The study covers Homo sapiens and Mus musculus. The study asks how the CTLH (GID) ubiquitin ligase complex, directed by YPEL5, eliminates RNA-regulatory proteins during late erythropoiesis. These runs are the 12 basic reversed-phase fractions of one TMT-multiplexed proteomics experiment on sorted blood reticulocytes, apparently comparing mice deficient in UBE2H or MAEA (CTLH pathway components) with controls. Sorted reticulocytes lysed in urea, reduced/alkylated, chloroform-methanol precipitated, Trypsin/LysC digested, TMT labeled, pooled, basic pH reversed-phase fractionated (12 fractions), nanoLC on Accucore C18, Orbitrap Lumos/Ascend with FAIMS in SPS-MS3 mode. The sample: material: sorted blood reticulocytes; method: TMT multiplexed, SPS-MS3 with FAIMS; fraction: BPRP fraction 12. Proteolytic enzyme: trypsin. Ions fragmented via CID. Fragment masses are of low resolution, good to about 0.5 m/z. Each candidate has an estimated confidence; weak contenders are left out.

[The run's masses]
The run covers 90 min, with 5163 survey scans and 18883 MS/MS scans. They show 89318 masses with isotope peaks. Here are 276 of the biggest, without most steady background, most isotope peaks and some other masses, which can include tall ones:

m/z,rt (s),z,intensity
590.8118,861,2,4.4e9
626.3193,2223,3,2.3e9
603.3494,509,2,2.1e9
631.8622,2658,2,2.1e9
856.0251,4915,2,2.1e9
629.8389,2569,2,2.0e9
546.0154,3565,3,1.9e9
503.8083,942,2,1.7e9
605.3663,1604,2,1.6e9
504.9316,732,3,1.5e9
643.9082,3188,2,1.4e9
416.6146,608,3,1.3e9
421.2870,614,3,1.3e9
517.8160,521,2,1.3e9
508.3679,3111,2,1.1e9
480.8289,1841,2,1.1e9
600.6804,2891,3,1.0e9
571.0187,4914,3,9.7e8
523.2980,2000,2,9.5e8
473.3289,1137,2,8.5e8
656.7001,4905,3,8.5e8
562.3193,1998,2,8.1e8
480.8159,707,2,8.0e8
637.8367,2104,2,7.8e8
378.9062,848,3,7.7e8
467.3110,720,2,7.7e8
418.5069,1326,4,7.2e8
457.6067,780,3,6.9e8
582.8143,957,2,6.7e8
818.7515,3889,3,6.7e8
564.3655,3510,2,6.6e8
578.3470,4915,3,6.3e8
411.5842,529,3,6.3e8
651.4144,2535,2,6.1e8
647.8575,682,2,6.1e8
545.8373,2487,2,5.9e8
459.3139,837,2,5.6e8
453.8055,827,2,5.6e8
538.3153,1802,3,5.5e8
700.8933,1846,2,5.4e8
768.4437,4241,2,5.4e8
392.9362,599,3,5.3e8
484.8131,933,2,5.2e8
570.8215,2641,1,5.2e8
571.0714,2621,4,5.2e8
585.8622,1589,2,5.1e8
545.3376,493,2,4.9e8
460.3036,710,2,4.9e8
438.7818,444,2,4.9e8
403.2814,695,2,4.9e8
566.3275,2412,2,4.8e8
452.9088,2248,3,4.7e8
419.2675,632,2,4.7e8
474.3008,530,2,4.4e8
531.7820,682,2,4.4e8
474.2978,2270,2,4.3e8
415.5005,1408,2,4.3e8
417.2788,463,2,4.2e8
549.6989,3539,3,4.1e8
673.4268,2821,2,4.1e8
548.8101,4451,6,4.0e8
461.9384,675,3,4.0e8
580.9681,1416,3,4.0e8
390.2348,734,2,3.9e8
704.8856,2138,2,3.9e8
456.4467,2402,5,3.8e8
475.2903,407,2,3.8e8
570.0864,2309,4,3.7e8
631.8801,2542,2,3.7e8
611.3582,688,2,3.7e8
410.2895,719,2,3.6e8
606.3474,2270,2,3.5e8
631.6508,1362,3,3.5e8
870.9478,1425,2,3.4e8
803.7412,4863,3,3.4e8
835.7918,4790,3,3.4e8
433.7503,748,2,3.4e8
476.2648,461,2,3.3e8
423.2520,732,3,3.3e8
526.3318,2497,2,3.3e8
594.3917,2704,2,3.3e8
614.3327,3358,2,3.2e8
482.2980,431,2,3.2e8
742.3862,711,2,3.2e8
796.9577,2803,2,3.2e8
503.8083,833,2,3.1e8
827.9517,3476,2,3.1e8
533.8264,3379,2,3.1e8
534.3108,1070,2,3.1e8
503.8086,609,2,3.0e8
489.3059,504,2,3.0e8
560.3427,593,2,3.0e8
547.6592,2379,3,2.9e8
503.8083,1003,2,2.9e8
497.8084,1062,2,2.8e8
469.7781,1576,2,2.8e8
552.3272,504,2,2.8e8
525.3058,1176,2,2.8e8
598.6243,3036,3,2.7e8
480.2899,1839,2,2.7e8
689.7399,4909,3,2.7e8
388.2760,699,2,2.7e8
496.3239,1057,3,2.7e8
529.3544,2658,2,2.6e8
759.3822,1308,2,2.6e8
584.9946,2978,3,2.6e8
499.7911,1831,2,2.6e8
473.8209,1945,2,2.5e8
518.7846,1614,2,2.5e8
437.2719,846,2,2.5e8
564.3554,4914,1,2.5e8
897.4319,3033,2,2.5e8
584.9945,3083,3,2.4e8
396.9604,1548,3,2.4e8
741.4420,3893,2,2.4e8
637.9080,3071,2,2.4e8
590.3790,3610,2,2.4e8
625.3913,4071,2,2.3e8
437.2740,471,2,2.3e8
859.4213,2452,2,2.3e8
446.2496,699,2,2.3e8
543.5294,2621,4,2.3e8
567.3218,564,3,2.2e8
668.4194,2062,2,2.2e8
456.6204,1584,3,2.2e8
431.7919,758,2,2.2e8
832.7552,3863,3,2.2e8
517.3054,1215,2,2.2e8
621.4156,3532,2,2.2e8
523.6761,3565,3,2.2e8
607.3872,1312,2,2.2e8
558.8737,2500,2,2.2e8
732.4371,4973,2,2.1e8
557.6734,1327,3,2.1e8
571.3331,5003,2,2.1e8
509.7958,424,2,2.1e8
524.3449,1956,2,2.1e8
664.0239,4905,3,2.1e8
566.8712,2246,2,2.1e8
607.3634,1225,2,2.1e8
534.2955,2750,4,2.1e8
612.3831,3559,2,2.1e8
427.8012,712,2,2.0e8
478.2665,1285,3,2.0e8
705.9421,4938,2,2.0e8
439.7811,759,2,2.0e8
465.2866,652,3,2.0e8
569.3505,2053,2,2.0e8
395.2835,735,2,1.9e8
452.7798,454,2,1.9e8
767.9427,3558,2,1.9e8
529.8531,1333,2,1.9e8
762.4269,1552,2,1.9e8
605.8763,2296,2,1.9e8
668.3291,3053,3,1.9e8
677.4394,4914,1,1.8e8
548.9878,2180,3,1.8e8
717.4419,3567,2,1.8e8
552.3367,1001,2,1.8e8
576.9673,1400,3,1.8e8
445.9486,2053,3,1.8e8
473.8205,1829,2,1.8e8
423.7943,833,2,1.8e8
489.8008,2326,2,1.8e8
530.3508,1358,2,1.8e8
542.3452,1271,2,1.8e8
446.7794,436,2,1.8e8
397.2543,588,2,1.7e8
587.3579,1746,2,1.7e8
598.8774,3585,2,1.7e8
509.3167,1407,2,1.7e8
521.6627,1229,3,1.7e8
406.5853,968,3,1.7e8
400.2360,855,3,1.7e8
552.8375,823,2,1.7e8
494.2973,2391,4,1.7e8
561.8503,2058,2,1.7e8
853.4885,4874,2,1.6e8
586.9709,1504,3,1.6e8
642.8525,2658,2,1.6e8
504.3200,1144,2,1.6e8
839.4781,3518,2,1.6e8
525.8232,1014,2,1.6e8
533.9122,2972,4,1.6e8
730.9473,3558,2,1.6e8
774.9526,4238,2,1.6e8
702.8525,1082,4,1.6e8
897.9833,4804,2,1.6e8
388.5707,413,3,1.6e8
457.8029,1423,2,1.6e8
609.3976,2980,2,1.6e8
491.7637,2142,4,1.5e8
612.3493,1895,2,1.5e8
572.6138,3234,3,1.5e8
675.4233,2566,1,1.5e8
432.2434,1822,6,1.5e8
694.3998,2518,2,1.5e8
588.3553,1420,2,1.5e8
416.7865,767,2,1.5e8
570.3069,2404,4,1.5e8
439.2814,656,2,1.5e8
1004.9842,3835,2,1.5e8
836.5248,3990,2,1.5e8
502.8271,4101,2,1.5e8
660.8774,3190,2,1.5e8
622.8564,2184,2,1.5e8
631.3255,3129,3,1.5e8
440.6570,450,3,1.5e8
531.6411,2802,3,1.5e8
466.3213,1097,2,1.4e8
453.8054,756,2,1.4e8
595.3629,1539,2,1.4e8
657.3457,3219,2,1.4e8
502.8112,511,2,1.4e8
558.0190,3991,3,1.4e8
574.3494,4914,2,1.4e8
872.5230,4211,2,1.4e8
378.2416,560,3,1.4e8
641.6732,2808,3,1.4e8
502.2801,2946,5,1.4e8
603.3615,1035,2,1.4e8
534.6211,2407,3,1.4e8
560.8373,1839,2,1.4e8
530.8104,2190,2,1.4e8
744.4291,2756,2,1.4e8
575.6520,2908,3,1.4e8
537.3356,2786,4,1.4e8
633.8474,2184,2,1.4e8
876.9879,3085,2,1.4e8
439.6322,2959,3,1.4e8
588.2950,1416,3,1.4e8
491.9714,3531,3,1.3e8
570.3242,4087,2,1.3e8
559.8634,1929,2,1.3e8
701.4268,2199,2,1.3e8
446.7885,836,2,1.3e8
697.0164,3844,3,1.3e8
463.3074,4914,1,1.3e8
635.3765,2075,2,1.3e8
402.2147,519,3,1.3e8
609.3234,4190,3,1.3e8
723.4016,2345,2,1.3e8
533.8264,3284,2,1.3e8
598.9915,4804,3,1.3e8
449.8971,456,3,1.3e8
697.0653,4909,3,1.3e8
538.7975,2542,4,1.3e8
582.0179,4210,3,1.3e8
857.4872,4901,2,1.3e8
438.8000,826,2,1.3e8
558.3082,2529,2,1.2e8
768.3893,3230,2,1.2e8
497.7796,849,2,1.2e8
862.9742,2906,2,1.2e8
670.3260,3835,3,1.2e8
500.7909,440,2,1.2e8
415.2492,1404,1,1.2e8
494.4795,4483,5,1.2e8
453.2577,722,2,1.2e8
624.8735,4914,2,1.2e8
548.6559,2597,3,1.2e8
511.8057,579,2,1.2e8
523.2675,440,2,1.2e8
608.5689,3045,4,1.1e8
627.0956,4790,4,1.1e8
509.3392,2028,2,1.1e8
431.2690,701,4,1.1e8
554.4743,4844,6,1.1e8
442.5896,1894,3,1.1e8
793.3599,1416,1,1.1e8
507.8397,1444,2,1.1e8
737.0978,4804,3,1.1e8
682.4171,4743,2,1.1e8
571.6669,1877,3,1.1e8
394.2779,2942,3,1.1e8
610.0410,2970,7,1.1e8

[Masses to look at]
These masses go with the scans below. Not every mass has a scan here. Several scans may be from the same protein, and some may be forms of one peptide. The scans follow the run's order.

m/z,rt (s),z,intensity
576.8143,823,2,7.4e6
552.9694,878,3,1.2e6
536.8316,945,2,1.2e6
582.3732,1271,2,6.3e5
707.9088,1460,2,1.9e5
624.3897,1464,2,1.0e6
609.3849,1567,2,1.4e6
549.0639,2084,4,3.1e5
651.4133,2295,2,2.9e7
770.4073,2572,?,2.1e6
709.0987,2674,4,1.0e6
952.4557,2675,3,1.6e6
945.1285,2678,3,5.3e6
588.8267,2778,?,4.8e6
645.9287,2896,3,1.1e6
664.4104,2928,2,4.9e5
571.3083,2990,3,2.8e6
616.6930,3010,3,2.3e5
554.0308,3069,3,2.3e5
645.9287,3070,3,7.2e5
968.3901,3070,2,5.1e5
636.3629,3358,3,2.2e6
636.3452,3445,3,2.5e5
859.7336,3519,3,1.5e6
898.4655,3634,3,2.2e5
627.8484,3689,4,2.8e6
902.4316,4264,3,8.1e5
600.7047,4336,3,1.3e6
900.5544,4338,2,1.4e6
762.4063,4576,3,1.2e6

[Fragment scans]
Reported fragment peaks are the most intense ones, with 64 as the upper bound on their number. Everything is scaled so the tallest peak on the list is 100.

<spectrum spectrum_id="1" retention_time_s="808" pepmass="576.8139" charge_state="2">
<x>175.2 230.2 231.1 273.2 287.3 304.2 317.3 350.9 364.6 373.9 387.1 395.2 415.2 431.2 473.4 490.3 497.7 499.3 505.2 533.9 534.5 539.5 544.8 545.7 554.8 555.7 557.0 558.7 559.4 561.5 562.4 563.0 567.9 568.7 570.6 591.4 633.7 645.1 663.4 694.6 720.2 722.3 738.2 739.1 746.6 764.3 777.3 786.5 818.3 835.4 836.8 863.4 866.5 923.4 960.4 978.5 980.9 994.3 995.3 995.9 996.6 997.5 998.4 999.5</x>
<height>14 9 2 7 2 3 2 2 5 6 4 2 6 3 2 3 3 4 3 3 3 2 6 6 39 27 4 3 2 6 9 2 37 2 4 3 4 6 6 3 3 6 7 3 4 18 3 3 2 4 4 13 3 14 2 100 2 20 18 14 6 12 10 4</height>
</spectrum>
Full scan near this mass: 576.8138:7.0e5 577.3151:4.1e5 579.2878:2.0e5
Likeliest peptide: (tmt)-GQFTTVDR, secure
Protein: Protein DOP1B (Dop1b, Q3UHQ6)
Ion assignments: 175.2 = y1; 490.3 = y4; 591.4 = y5; 866.5 = y7; 415.2 = b2; 562.4 = b3; 663.4 = b4; 764.3 = b5; 863.4 = b6; 978.5 = b7; 273.2 = y2-NH3; 567.9 = prec-H2O++

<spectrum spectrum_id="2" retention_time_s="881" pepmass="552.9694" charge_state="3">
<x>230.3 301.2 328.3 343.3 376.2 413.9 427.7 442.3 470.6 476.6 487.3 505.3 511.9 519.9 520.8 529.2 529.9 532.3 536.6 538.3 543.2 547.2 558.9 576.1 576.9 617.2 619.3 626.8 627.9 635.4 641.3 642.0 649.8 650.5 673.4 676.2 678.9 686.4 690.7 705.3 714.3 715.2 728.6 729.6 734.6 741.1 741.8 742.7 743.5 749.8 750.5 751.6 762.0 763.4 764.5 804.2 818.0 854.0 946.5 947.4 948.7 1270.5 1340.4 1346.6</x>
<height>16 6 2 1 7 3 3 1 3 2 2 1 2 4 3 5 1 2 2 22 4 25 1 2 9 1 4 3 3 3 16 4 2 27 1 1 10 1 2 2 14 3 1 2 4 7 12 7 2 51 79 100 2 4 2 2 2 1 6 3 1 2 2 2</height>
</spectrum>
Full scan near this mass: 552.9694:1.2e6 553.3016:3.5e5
Likeliest peptide: no peptide assigned

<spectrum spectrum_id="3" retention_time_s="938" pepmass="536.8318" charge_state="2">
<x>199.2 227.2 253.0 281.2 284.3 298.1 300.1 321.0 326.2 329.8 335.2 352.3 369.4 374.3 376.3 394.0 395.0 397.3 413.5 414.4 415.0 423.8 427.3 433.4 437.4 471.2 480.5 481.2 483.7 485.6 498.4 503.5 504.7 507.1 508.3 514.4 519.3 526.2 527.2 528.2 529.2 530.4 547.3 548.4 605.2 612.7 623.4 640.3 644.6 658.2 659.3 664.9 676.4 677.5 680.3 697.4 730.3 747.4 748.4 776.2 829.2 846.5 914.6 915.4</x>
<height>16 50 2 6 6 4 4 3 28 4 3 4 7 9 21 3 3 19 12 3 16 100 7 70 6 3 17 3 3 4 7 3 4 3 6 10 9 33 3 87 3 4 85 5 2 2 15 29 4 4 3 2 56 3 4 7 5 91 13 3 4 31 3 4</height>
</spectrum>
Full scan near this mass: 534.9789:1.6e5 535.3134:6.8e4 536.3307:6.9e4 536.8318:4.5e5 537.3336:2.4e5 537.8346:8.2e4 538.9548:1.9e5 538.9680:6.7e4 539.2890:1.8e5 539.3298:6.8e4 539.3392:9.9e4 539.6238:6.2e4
Likeliest peptide: ILVAENGK(tmt), secure
Protein: Cyclin-D1-binding protein 1 (Ccndbp1, Q3TVC7)
Ion assignments: 376.3 = y1; 433.4 = y2; 547.3 = y3; 676.4 = y4; 747.4 = y5; 374.3 = y5++; 846.5 = y6; 423.8 = y6++; 480.5 = y7++; 227.2 = b2; 326.2 = b3; 397.3 = b4; 526.2 = b5; 640.3 = b6; 697.4 = b7; 530.4 = y3-NH3; 508.3 = b5-H2O; 623.4 = b6-NH3; 199.2 = a2; 498.4 = a5; 528.2 = prec-H2O++; 527.2 = b5 M+1; 548.4 = y3 M+1; 677.5 = y4 M+1; 748.4 = y5 M+1

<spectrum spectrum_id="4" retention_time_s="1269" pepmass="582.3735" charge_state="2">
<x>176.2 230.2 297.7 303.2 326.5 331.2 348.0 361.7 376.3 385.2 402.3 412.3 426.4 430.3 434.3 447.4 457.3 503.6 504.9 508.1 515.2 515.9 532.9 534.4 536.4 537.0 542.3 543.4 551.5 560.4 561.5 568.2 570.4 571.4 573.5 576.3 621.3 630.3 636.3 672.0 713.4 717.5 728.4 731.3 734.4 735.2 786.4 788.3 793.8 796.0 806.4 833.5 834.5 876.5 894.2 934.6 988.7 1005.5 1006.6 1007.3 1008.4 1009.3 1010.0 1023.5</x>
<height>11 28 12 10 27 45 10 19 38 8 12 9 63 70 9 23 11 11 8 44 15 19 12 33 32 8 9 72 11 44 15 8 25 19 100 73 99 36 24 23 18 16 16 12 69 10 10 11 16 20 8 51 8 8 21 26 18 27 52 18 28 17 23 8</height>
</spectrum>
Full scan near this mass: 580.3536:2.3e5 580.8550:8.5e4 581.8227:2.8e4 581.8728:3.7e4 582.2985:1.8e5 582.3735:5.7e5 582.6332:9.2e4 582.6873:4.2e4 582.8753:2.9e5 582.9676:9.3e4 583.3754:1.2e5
Likeliest peptide: (tmt)-TVISSAK(tmt), secure
Protein: E3 ubiquitin-protein ligase RNF181 (Rnf181, Q9CY62)
Ion assignments: 376.3 = y1; 447.4 = y2; 534.4 = y3; 621.3 = y4; 734.4 = y5; 833.5 = y6; 331.2 = b1; 430.3 = b2; 543.4 = b3; 630.3 = b4; 717.5 = b5; 412.3 = b2-H2O; 303.2 = a1; 402.3 = a2; 573.5 = prec-H2O++; 735.2 = y5 M+1; 834.5 = y6 M+1

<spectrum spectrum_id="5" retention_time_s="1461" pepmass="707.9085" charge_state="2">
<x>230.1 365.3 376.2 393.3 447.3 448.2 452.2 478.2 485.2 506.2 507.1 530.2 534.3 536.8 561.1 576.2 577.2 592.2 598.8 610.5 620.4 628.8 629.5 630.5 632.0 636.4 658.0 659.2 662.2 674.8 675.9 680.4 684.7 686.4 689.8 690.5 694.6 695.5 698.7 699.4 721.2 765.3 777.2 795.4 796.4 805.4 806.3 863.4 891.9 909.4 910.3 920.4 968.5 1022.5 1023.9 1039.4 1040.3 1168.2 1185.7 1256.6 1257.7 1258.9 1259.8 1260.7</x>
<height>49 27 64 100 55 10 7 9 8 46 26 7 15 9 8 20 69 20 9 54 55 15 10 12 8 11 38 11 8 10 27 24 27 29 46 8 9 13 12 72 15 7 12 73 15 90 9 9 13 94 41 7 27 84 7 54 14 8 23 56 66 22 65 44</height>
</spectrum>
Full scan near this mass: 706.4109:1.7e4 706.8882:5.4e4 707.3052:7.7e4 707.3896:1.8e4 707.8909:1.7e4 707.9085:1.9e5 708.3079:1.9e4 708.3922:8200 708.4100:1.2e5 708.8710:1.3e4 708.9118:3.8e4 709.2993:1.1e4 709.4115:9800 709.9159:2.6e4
Likeliest peptide: (tmt)-YINGQYAK(tmt), secure
Protein: FK506-binding protein 15 (Fkbp15, Q6P9Q6)
Ion assignments: 376.2 = y1; 447.3 = y2; 610.5 = y3; 795.4 = y5; 909.4 = y6; 1022.5 = y7; 393.3 = b1; 506.2 = b2; 620.4 = b3; 805.4 = b5; 968.5 = b6; 1039.4 = b7; 365.3 = a1; 478.2 = a2; 592.2 = a3 or y3-H2O; 698.7 = prec-H2O++; 448.2 = y2 M+1; 796.4 = y5 M+1; 806.3 = b5 M+1; 910.3 = y6 M+1; 1040.3 = b7 M+1

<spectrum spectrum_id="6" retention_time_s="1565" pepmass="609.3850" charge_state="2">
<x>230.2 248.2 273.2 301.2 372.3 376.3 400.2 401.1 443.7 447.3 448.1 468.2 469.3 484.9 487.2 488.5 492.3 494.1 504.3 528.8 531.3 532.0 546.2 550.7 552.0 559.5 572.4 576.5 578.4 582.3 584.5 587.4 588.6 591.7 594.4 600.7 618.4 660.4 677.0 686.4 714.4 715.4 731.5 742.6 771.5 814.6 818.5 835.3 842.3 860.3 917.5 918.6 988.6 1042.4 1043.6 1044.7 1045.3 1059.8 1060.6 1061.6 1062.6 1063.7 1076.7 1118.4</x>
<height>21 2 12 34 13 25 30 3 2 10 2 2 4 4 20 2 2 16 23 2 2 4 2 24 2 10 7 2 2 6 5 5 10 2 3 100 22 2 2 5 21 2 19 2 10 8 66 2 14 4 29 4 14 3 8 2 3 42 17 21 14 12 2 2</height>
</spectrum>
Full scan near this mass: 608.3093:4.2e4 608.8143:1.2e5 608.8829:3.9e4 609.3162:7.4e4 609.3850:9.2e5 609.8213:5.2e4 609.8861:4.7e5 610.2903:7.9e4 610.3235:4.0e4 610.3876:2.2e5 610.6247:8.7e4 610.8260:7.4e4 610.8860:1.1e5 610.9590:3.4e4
Likeliest peptide: (tmt)-AVSLNGAK(tmt), secure
Protein: Filamin-A (Flna, Q8BTM8)
Ion assignments: 376.3 = y1; 447.3 = y2; 504.3 = y3; 618.4 = y4; 731.5 = y5; 818.5 = y6; 917.5 = y7; 301.2 = b1; 400.2 = b2; 487.2 = b3; 714.4 = b5; 771.5 = b6; 842.3 = b7; 469.3 = b3-H2O; 582.3 = b4-H2O; 273.2 = a1; 372.3 = a2; 572.4 = a4; 686.4 = a5; 600.7 = prec-H2O++; 401.1 = b2 M+1; 448.1 = y2 M+1; 715.4 = b5 M+1; 918.6 = y7 M+1

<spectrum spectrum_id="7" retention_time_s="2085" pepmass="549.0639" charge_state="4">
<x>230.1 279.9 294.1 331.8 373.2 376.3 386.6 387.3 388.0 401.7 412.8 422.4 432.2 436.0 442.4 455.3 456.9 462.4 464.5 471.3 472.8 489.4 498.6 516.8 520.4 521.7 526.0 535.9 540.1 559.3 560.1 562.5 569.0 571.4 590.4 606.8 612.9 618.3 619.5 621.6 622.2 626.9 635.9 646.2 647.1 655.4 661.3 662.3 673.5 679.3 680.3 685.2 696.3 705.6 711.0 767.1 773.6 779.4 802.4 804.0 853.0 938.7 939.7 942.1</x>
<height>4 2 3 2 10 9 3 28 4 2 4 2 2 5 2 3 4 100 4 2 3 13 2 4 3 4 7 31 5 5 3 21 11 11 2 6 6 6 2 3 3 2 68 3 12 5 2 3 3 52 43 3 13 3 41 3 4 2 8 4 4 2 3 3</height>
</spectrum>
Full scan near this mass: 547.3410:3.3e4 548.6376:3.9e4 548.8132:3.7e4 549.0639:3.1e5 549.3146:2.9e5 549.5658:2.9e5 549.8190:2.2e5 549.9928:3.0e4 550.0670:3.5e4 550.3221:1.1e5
Likeliest peptide: (tmt)-K(tmt)GEPAEAEVPSEIK(tmt) plus a sodium ion in place of a proton (+21.982 Da), site not determined, probable
Protein: FK506-binding protein 15 (Fkbp15, Q6P9Q6)
Ion assignments: 376.3 = y1; 489.4 = y2; 802.4 = y5; 626.9 = y9++; 662.3 = y10++; 711.0 = y11++; 804.0 = y13++; 387.3 = b3++; 535.9 = b6++; 571.4 = b7++; 647.1 = b8++; 696.3 = b9++; 562.5 = y8++ or b7-H2O++

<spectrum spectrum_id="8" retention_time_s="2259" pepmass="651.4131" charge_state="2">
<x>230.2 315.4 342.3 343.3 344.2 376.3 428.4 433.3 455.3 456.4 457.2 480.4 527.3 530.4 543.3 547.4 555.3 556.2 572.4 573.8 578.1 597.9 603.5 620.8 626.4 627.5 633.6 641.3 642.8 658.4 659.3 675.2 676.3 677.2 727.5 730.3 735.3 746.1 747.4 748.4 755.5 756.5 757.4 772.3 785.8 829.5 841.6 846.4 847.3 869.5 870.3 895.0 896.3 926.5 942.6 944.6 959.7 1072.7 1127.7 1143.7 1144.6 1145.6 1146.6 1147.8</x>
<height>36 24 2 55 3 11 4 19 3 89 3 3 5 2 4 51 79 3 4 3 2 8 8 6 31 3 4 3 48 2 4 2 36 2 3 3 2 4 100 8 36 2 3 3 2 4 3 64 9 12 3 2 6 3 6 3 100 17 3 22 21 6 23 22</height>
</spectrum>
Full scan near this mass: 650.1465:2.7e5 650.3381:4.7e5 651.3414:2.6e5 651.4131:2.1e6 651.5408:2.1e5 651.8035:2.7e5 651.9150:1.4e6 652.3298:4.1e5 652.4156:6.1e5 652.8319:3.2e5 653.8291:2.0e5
Compared with scan 3, this peptide measures about 229.16 Da heavier. The peaks in common include scan 3's y1, y2, y3, y4, y5, y6 and y7++. Shifted by that mass: that scan's b2 to 456.4, b3 to 555.3, b4 to 626.4, b5 to 755.5, b6 to 869.5.
Likeliest peptide: (tmt)-ILVAENGK(tmt), secure
Protein: Cyclin-D1-binding protein 1 (Ccndbp1, Q3TVC7)
Ion assignments: 376.3 = y1; 433.3 = y2; 547.4 = y3; 676.3 = y4; 747.4 = y5; 846.4 = y6; 959.7 = y7; 480.4 = y7++; 343.3 = b1; 456.4 = b2; 555.3 = b3; 626.4 = b4; 755.5 = b5; 869.5 = b6; 926.5 = b7; 658.4 = y4-H2O; 659.3 = y4-NH3; 730.3 = y5-NH3; 829.5 = y6-NH3; 942.6 = y7-NH3; 315.4 = a1; 428.4 = a2; 527.3 = a3; 727.5 = a5; 841.6 = a6; 642.8 = prec-H2O++; 457.2 = b2 M+1; 556.2 = b3 M+1; 627.5 = b4 M+1; 677.2 = y4 M+1; 748.4 = y5 M+1; 756.5 = b5 M+1; 847.3 = y6 M+1; 870.3 = b6 M+1

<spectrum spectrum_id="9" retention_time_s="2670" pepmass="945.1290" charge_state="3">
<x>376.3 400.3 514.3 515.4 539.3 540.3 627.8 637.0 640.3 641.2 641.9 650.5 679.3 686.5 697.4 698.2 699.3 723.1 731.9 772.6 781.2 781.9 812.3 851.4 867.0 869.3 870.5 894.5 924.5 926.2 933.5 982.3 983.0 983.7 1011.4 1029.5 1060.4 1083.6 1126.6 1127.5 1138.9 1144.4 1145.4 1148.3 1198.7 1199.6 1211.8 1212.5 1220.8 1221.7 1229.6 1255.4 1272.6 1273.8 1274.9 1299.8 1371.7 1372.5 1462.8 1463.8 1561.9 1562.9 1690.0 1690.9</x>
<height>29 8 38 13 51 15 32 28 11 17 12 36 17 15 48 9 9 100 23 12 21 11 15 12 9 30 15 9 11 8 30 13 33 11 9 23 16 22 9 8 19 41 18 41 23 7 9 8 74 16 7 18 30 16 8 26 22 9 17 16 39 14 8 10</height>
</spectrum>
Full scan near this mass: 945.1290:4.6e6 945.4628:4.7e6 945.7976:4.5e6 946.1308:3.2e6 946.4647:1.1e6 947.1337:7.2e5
Likeliest peptide: (tmt)-VANPSGNLTDTYVQDC(cam)GDGTYK(tmt), secure
Protein: Filamin-A (Flna, Q8BTM8)
Ion assignments: 376.3 = y1; 539.3 = y2; 640.3 = y3; 697.4 = y4; 812.3 = y5; 1029.5 = y7; 1144.4 = y8; 1272.6 = y9; 637.0 = y9++; 1371.7 = y10; 686.5 = y10++; 400.3 = b2; 514.3 = b3; 1083.6 = b9; 1198.7 = b10; 1299.8 = b11; 650.5 = b11++; 1462.8 = b12; 731.9 = b12++; 1561.9 = b13; 1690.0 = b14; 1148.3 = b20++; 1229.6 = b21++; 679.3 = y4-H2O; 1126.6 = y8-H2O; 867.0 = y13-H2O++; 723.1 = b12-H2O++; 772.6 = b13-H2O++; 1220.8 = b21-H2O++; 851.4 = y6-H2O or b7-H2O; 869.3 = y6 or b7; 983.0 = y15++ or b16++; 1011.4 = b17++ or y7-H2O; 515.4 = b3 M+1; 540.3 = y2 M+1; 698.2 = y4 M+1; 1145.4 = y8 M+1; 1199.6 = b10 M+1; 1273.8 = y9 M+1; 1463.8 = b12 M+1; 1562.9 = b13 M+1; 1690.9 = b14 M+1

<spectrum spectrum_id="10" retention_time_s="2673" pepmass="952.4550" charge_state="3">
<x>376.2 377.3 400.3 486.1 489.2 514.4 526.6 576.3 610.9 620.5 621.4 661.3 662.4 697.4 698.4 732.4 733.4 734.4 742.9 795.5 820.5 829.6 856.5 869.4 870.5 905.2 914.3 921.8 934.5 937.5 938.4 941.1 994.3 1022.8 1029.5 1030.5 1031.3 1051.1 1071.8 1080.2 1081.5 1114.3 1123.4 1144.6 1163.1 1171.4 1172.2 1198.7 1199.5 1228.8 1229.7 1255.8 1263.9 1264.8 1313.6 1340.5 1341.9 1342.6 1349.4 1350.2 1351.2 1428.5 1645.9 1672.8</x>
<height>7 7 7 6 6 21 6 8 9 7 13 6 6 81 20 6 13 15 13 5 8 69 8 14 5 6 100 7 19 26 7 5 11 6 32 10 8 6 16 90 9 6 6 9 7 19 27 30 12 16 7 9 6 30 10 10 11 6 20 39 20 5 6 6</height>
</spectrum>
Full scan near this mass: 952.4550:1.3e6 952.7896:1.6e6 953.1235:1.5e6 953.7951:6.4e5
Likeliest peptide: no peptide assigned

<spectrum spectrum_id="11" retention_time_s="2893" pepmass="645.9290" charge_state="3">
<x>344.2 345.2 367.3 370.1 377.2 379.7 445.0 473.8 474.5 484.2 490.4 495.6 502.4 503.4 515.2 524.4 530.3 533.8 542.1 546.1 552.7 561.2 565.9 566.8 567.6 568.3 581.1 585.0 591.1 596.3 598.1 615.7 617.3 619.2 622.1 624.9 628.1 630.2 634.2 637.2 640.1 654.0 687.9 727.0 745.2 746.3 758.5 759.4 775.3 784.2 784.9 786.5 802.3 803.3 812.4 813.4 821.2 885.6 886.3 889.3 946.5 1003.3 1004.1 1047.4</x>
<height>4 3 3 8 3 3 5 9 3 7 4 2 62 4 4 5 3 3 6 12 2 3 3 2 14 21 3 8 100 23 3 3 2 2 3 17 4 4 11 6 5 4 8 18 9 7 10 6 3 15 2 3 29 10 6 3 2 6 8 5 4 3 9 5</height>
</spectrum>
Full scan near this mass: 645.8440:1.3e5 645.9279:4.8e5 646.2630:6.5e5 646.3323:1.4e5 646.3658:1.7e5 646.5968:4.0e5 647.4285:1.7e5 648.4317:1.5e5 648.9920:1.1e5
Likeliest peptide: (tmt)-DPGMGAMGGMGGGM(ox)GGGM(ox)F, probable
Protein: 60 kDa heat shock protein, mitochondrial (Hspd1, P63038)
Ion assignments: 370.1 = y3; 484.2 = y5; 745.2 = y8; 802.3 = y9; 1047.4 = y12; 758.5 = b6; 889.3 = b7; 946.5 = b8; 473.8 = b8++; 502.4 = b9++; 567.6 = b10++; 596.3 = b11++; 624.9 = b12++; 727.0 = b14++; 784.2 = b16++; 759.4 = b6 M+1; 803.3 = y9 M+1

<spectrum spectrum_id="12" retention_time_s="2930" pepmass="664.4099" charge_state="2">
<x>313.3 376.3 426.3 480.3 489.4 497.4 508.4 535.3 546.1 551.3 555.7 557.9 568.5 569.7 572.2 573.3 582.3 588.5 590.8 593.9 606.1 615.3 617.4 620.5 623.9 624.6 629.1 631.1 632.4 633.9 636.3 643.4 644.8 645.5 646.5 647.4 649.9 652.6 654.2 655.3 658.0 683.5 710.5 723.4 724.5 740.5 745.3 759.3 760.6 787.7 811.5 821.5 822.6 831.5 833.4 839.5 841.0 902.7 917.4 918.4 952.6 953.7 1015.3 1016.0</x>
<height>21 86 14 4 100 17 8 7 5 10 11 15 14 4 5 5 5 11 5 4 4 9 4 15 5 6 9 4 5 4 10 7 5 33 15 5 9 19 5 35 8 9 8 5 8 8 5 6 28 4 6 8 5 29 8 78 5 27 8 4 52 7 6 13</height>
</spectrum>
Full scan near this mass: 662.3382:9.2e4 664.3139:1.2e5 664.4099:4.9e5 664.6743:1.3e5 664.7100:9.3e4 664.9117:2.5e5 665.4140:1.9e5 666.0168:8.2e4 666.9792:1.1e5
Likeliest peptide: NVVIAADGVLK(tmt), secure
Protein: Mitogen-activated protein kinase kinase kinase 20 (Map3k20, Q9ESL4)
Ion assignments: 376.3 = y1; 489.4 = y2; 588.5 = y3; 645.5 = y4; 760.6 = y5; 831.5 = y6; 902.7 = y7; 508.4 = y8++; 557.9 = y9++; 313.3 = b3; 426.3 = b4; 497.4 = b5; 568.5 = b6; 683.5 = b7; 740.5 = b8; 839.5 = b9; 952.6 = b10; 480.3 = b5-NH3; 723.4 = b8-NH3; 821.5 = b9-H2O; 655.3 = prec-H2O++; 646.5 = y4 M+1; 953.7 = b10 M+1

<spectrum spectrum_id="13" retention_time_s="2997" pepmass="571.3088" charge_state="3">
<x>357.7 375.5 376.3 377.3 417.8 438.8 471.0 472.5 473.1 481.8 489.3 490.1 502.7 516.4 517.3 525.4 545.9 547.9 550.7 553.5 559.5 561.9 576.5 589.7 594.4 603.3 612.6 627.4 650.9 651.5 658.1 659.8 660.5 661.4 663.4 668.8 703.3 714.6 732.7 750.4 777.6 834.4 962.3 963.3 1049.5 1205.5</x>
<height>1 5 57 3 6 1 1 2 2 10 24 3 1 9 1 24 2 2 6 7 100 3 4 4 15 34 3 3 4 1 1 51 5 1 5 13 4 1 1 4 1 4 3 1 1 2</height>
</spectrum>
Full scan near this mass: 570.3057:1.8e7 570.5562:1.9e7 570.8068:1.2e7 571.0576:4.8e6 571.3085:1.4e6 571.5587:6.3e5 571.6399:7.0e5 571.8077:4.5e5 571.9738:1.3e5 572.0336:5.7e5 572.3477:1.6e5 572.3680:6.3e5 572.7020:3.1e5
Likeliest peptide: (tmt)-DLMNMQSSSLK(tmt), secure
Protein: Protein DOP1B (Dop1b, Q3UHQ6)
Ion assignments: 376.3 = y1; 489.3 = y2; 576.5 = y3; 663.4 = y4; 750.4 = y5; 703.3 = b4; 834.4 = b5; 417.8 = b5++; 962.3 = b6; 481.8 = b6++; 1049.5 = b7; 525.4 = b7++; 612.6 = b9++; 668.8 = b10++; 553.5 = y8-H2O++; 516.4 = b7-H2O++; 1205.5 = b9-H2O; 603.3 = b9-H2O++; 659.8 = b10-H2O++; 559.5 = y3-NH3 or b8-H2O++; 377.3 = y1 M+1; 490.1 = y2 M+1; 963.3 = b6 M+1

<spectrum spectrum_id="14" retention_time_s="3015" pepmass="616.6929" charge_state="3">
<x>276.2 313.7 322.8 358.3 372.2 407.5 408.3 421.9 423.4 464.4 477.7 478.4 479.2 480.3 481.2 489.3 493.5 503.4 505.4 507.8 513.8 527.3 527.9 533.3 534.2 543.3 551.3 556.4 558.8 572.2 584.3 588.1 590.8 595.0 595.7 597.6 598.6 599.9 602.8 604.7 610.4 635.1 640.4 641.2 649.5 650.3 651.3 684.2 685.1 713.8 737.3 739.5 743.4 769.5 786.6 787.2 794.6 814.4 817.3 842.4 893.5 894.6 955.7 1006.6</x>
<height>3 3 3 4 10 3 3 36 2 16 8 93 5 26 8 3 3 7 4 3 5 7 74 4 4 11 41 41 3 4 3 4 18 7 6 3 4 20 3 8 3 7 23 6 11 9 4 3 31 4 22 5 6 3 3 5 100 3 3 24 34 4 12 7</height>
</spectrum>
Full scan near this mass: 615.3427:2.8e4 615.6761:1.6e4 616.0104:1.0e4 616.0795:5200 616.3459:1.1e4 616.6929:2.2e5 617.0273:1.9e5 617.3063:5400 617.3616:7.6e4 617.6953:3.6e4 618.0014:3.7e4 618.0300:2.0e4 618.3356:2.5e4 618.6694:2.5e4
Likeliest peptide: (tmt)-RGGGSVVIVGSVAGFTR, secure
Protein: Dehydrogenase/reductase SDR family member 4 (Dhrs4, Q99LB2)
Ion assignments: 276.2 = y2; 480.3 = y4; 551.3 = y5; 737.3 = y7; 794.6 = y8; 893.5 = y9; 1006.6 = y10; 602.8 = y12++; 743.4 = b6; 372.2 = b6++; 842.4 = b7; 421.9 = b7++; 955.7 = b8; 478.4 = b8++; 527.9 = b9++; 556.4 = b10++; 599.9 = b11++; 649.5 = b12++; 685.1 = b13++; 533.3 = y5-H2O; 590.8 = b11-H2O++; 640.4 = b12-H2O++; 358.3 = a1; 481.2 = y4 M+1; 894.6 = y9 M+1

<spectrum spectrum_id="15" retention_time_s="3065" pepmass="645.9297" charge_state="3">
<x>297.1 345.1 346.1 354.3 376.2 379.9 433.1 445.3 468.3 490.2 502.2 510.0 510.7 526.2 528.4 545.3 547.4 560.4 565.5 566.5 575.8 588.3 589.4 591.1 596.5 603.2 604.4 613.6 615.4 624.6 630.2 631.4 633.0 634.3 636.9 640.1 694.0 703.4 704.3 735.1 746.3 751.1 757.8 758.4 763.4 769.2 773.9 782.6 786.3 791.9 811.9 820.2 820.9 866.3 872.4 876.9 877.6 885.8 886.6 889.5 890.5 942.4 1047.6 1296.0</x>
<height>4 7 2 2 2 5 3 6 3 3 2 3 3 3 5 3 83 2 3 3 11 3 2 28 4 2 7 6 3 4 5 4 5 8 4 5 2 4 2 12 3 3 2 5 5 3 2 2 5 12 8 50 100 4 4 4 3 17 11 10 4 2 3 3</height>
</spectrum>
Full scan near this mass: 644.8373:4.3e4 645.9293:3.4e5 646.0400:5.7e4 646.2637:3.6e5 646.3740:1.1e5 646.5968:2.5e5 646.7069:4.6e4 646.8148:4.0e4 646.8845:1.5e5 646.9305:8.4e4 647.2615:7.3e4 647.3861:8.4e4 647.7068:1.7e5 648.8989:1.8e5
Likeliest peptide: (tmt)-DPGMGAMGGM(ox)GGGM(ox)GGGMF, probable
Protein: 60 kDa heat shock protein, mitochondrial (Hspd1, P63038)
Ion assignments: 297.1 = y2; 354.3 = y3; 468.3 = y5; 786.3 = y9; 345.1 = b1; 630.2 = b4; 758.4 = b6; 889.5 = b7; 575.8 = b10++; 604.4 = b11++; 735.1 = b14++; 763.4 = b15++; 791.9 = b16++; 820.2 = b17++; 885.8 = b18++; 890.5 = b7 M+1

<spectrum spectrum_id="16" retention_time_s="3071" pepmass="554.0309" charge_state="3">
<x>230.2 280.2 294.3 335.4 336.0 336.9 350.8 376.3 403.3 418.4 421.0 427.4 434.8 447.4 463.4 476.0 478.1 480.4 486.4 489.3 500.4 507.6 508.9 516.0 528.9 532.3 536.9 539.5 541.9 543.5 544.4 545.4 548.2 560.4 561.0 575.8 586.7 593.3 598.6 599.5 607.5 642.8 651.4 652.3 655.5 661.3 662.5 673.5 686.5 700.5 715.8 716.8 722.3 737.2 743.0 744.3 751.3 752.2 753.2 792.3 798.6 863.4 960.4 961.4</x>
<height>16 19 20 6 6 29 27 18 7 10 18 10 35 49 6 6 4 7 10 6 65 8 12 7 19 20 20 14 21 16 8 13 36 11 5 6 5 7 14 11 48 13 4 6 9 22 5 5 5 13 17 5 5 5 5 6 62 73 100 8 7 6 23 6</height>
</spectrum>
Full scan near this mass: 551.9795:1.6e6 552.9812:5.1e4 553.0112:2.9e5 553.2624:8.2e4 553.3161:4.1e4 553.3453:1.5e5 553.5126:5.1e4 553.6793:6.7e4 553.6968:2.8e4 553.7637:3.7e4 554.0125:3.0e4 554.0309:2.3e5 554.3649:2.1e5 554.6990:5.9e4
Likeliest peptide: (tmt)-K(tmt)IPAMTIAK(tmt), secure
Protein: 60 kDa heat shock protein, mitochondrial (Hspd1, P63038)
Ion assignments: 376.3 = y1; 447.4 = y2; 560.4 = y3; 661.3 = y4; 792.3 = y5; 863.4 = y6; 960.4 = y7; 294.3 = b1++; 700.5 = b2; 350.8 = b2++; 434.8 = b4++; 500.4 = b5++; 607.5 = b7++; 642.8 = b8++; 541.9 = b6-H2O++; 598.6 = b7-H2O++; 548.2 = prec-H2O+++; 662.5 = y4 M+1; 961.4 = y7 M+1

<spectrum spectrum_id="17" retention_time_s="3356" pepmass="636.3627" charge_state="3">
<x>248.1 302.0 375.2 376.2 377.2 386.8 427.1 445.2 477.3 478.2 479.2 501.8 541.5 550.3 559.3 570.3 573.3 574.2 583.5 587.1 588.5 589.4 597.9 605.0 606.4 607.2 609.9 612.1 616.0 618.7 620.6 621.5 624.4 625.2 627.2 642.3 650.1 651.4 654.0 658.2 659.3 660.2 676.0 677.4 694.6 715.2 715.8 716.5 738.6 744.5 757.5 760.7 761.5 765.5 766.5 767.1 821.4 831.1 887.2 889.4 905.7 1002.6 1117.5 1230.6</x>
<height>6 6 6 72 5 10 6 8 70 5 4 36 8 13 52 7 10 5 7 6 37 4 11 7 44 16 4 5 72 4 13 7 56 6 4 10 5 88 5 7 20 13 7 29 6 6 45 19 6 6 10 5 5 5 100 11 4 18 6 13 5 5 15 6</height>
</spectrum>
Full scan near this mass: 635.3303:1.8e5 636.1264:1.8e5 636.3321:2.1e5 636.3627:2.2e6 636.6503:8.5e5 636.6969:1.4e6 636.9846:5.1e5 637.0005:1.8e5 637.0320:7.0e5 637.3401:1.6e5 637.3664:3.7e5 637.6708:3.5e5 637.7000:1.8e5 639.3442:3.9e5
Likeliest peptide: (tmt)-ETLSTQLDLAETK(tmt), secure
Protein: Rho-associated protein kinase 1 (Rock1, P70335)
Ion assignments: 376.2 = y1; 477.3 = y2; 606.4 = y3; 677.4 = y4; 624.4 = y9++; 573.3 = b3; 889.4 = b6; 1002.6 = b7; 501.8 = b7++; 1117.5 = b8; 559.3 = b8++; 1230.6 = b9; 616.0 = b9++; 651.4 = b10++; 715.8 = b11++; 766.5 = b12++; 550.3 = b8-H2O++; 757.5 = b12-H2O++; 642.3 = b4-H2O or b10-H2O++; 377.2 = y1 M+1; 478.2 = y2 M+1; 574.2 = b3 M+1; 607.2 = y3 M+1

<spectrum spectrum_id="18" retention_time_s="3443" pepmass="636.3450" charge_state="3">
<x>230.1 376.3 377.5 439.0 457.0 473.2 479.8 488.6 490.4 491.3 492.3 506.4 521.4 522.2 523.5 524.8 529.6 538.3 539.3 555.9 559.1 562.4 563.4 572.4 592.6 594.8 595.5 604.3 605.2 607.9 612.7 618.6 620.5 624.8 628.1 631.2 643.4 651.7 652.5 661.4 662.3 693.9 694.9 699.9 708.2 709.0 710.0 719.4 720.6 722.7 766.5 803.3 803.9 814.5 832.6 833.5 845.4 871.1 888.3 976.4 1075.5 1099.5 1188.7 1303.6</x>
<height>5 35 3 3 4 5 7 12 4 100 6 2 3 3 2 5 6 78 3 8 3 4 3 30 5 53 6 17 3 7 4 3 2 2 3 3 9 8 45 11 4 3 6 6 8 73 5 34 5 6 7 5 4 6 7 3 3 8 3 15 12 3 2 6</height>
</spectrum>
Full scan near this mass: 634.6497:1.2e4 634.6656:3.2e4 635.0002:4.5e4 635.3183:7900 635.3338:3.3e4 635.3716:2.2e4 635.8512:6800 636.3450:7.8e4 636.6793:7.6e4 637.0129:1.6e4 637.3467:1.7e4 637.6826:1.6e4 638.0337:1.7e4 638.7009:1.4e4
Likeliest peptide: (tmt)-EQSSPSMVLDIDK(tmt), secure
Protein: Rho-associated protein kinase 1 (Rock1, P70335)
Ion assignments: 376.3 = y1; 491.3 = y2; 604.3 = y3; 719.4 = y4; 832.6 = y5; 661.4 = b4; 845.4 = b6; 976.4 = b7; 488.6 = b7++; 1075.5 = b8; 538.3 = b8++; 1188.7 = b9; 594.8 = b9++; 1303.6 = b10; 652.5 = b10++; 709.0 = b11++; 814.5 = y5-H2O; 643.4 = b4-H2O or b10-H2O++; 377.5 = y1 M+1; 492.3 = y2 M+1; 605.2 = y3 M+1; 662.3 = b4 M+1; 720.6 = y4 M+1; 833.5 = y5 M+1

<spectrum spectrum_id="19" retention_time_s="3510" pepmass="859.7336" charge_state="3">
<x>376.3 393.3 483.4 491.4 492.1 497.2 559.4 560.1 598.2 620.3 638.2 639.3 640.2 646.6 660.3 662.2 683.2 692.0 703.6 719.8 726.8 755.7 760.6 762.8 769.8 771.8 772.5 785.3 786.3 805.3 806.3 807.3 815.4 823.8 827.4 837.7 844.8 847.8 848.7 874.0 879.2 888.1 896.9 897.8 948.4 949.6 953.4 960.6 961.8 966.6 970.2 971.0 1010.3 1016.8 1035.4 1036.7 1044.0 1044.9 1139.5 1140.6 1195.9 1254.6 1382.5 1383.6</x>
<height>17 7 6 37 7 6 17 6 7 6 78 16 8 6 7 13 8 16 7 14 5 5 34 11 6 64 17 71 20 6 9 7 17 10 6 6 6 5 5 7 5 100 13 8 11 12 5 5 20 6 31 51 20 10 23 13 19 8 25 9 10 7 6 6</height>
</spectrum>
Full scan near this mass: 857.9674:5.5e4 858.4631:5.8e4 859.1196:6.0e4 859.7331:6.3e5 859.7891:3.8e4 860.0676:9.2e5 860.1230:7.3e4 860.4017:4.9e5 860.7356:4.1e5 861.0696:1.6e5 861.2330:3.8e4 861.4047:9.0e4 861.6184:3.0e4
Likeliest peptide: (tmt)-SEISNSYEDQC(cam)SYFFDK(tmt), secure
Protein: Protein DOP1B (Dop1b, Q3UHQ6)
Ion assignments: 376.3 = y1; 491.4 = y2; 638.2 = y3; 785.3 = y4; 393.3 = y4++; 948.4 = y5; 1035.4 = y6; 662.2 = y8++; 719.8 = y9++; 966.6 = y13++; 559.4 = b3; 760.6 = b5; 1139.5 = b8; 1254.6 = b9; 1382.5 = b10; 692.0 = b10++; 771.8 = b11++; 815.4 = b12++; 896.9 = b13++; 970.2 = b14++; 1044.0 = b15++; 620.3 = y3-H2O; 762.8 = b11-H2O++; 806.3 = b12-H2O++; 888.1 = b13-H2O++; 1010.3 = y14++ or b7; 639.3 = y3 M+1; 786.3 = y4 M+1; 1140.6 = b8 M+1; 1383.6 = b10 M+1

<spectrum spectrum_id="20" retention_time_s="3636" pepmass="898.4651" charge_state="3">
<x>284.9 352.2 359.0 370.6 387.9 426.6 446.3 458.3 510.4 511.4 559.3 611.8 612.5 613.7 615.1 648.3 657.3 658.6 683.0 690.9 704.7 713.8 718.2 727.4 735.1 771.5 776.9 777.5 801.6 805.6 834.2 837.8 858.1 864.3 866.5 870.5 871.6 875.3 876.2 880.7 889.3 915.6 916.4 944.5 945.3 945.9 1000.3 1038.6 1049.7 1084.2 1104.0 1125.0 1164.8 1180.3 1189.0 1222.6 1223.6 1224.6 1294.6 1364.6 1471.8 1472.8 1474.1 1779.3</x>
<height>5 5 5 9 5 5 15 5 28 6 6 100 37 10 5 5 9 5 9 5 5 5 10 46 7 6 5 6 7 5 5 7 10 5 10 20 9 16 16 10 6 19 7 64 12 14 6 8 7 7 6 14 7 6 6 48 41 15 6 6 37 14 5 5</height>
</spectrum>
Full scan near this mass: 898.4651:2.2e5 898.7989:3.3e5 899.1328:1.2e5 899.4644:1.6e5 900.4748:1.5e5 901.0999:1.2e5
Likeliest peptide: (tmt)-EGVTEAGAPQGSSAPPLPC(cam)VLSPSR, probable
Protein: Arfaptin-1 (Arfip1, G5E8V9)
Ion assignments: 446.3 = y4; 559.3 = y5; 658.6 = y6; 915.6 = y8; 458.3 = y8++; 1222.6 = y11; 611.8 = y11++; 690.9 = y13++; 875.3 = y17++; 944.5 = b8; 657.3 = b12++; 1471.8 = b14; 1125.0 = b21++; 866.5 = y17-H2O++; 648.3 = b12-H2O++; 727.4 = b14-H2O++ or b5-H2O; 916.4 = y8 M+1; 945.3 = b8 M+1; 1223.6 = y11 M+1; 1472.8 = b14 M+1

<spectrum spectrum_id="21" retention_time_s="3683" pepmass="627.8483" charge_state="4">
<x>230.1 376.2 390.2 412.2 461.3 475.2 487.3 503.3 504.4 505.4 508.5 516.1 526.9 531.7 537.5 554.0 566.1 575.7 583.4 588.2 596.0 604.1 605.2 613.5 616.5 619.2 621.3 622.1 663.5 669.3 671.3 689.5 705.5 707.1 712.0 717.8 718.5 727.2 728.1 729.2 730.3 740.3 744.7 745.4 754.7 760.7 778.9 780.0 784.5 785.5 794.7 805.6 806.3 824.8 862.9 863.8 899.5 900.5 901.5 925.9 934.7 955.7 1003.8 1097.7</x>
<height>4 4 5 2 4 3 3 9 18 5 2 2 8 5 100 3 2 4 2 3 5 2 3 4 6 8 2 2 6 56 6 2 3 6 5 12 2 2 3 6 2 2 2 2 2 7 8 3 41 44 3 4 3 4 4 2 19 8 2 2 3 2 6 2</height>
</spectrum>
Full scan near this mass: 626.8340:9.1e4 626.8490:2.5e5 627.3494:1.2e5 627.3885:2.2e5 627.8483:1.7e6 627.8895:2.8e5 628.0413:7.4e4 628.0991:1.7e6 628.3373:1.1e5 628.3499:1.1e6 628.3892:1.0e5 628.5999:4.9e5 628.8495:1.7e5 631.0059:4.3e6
Likeliest peptide: (tmt)-C(cam)IPALDSLK(tmt)PANEDQK(tmt) + a sodium ion in place of a proton (+21.982 Da) (site open), probable
Protein: 60 kDa heat shock protein, mitochondrial (Hspd1, P63038)
Ion assignments: 376.2 = y1; 504.4 = y2; 526.9 = y7++; 705.5 = y8++; 805.6 = y10++; 537.5 = y10+++; 862.9 = y11++; 669.3 = y14+++; 390.2 = b1; 503.3 = b2; 671.3 = b4; 784.5 = b5; 899.5 = b6; 487.3 = y2-NH3; 475.2 = a2; 505.4 = y2 M+1; 900.5 = b6 M+1

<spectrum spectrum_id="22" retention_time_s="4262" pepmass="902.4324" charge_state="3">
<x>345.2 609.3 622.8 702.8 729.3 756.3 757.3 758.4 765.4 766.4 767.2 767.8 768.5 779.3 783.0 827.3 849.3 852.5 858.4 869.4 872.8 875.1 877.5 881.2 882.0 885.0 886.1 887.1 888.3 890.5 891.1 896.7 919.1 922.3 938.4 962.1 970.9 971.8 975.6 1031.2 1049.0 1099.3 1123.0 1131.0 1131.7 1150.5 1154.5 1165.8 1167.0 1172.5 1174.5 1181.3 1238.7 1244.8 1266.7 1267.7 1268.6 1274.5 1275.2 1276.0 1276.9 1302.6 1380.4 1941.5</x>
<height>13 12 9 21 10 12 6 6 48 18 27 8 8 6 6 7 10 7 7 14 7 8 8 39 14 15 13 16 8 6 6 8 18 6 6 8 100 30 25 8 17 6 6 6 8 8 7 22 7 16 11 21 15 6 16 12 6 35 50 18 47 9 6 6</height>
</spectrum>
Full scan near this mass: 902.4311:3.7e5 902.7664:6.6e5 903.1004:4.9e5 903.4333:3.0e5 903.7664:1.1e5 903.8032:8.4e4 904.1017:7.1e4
Likeliest peptide: (tmt)-DTYFLSSEEC(cam)ITAGDFQNK(tmt) with a sodium ion in place of a proton (+21.982 Da) (unlocalised), probable
Protein: Nuclear protein localization protein 4 homolog (Nploc4, P60670)
Ion assignments: 765.4 = y4; 1131.7 = y8; 1244.8 = y9; 622.8 = y9++; 702.8 = y10++; 767.2 = y11++; 919.1 = y14++; 975.6 = y15++; 1049.0 = y16++; 1131.0 = y17++; 1181.3 = y18++; 345.2 = b1; 609.3 = b3; 756.3 = b4; 869.4 = b5; 1172.5 = b8; 970.9 = b15++; 1165.8 = b18++; 938.4 = b6-H2O; 1154.5 = b8-H2O; 962.1 = b15-H2O++; 896.7 = prec-H2O+++; 757.3 = b4 M+1; 766.4 = y4 M+1

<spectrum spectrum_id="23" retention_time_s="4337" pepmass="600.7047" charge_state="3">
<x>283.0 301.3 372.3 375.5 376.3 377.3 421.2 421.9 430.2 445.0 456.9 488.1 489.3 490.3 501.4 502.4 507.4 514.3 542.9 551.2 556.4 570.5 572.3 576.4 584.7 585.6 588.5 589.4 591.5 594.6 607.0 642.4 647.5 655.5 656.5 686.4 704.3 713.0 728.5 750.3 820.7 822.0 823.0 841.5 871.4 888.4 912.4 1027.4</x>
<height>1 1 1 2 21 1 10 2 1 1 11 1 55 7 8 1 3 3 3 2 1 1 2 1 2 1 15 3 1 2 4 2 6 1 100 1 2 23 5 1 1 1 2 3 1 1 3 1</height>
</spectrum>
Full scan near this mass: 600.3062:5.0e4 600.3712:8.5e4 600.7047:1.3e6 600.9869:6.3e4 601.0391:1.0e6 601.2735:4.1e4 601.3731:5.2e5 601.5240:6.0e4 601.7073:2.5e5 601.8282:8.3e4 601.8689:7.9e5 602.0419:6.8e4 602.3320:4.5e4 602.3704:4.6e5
Likeliest peptide: (tmt)-SLAVQLADGQVLK(tmt), secure
Protein: Elongator complex protein 1 (Elp1, Q7TT37)
Ion assignments: 376.3 = y1; 489.3 = y2; 588.5 = y3; 501.4 = b3; 728.5 = b5; 841.5 = b6; 421.2 = b6++; 456.9 = b7++; 514.3 = b8++; 542.9 = b9++; 607.0 = b10++; 656.5 = b11++; 713.0 = b12++; 647.5 = b11-H2O++; 377.3 = y1 M+1; 490.3 = y2 M+1; 502.4 = b3 M+1; 589.4 = y3 M+1

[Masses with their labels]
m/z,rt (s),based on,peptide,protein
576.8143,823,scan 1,(tmt)-GQFTTVDR,Dop1b
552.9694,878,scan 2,unlabelled,-
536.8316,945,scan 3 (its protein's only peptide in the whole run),ILVAENGK(tmt),Ccndbp1 (rests on one peptide)
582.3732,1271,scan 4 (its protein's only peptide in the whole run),(tmt)-TVISSAK(tmt),Rnf181 (rests on one peptide)
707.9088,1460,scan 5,(tmt)-YINGQYAK(tmt),Fkbp15
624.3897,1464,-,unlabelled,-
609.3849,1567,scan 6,(tmt)-AVSLNGAK(tmt),Flna
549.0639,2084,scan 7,"(tmt)-K(tmt)GEPAEAEVPSEIK(tmt) plus a sodium ion in place of a proton (+21.982 Da), site not determined",Fkbp15
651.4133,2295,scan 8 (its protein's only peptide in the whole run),(tmt)-ILVAENGK(tmt),Ccndbp1 (rests on one peptide)
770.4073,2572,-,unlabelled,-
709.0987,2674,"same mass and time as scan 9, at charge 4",(tmt)-VANPSGNLTDTYVQDC(cam)GDGTYK(tmt),Flna
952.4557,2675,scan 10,unlabelled,-
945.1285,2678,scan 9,(tmt)-VANPSGNLTDTYVQDC(cam)GDGTYK(tmt),Flna
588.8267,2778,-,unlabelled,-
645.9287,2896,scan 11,(tmt)-DPGMGAMGGMGGGM(ox)GGGM(ox)F,Hspd1
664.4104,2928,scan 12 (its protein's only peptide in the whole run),NVVIAADGVLK(tmt),Map3k20 (rests on one peptide)
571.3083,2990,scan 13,(tmt)-DLMNMQSSSLK(tmt),Dop1b
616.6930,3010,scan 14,(tmt)-RGGGSVVIVGSVAGFTR,Dhrs4
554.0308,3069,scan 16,(tmt)-K(tmt)IPAMTIAK(tmt),Hspd1
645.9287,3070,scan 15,(tmt)-DPGMGAMGGM(ox)GGGM(ox)GGGMF,Hspd1
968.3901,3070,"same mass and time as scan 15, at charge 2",(tmt)-DPGMGAMGGM(ox)GGGM(ox)GGGMF,Hspd1
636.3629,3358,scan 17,(tmt)-ETLSTQLDLAETK(tmt),Rock1
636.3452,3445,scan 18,(tmt)-EQSSPSMVLDIDK(tmt),Rock1
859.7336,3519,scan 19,(tmt)-SEISNSYEDQC(cam)SYFFDK(tmt),Dop1b
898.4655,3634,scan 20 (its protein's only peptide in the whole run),(tmt)-EGVTEAGAPQGSSAPPLPC(cam)VLSPSR,Arfip1 (rests on one peptide)
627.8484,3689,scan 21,(tmt)-C(cam)IPALDSLK(tmt)PANEDQK(tmt) with a sodium ion in place of a proton (+21.982 Da) (unlocalised),Hspd1
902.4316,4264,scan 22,"(tmt)-DTYFLSSEEC(cam)ITAGDFQNK(tmt) plus a sodium ion in place of a proton (+21.982 Da), site not determined",Nploc4
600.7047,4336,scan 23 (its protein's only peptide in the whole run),(tmt)-SLAVQLADGQVLK(tmt),Elp1 (rests on one peptide)
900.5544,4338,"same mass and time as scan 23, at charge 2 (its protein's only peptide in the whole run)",(tmt)-SLAVQLADGQVLK(tmt),Elp1 (rests on one peptide)
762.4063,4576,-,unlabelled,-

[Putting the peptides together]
- Scans 1, 13 and 19: 3 peptides of Protein DOP1B (Dop1b, Q3UHQ6). These scans cover residues 314-330, 1055-1062 and 2006-2016 of its 2295 residues.
- Scans 5 and 7: 2 peptides of FK506-binding protein 15 (Fkbp15, Q6P9Q6). These scans cover residues 84-91 and 1002-1015 of its 1216 residues.
- Scans 6 and 9: 2 peptides of Filamin-A (Flna, Q8BTM8). These scans cover residues 1297-1318 and 2354-2361 of its 2647 residues.
- Scans 11, 15, 16 and 21: 3 peptides of 60 kDa heat shock protein, mitochondrial (Hspd1, P63038). These scans cover residues 447-462, 473-481 and 555-573 of its 573 residues.
- Scans 17 and 18: 2 peptides of Rho-associated protein kinase 1 (Rock1, P70335). These scans cover residues 886-898 and 1160-1172 of its 1354 residues.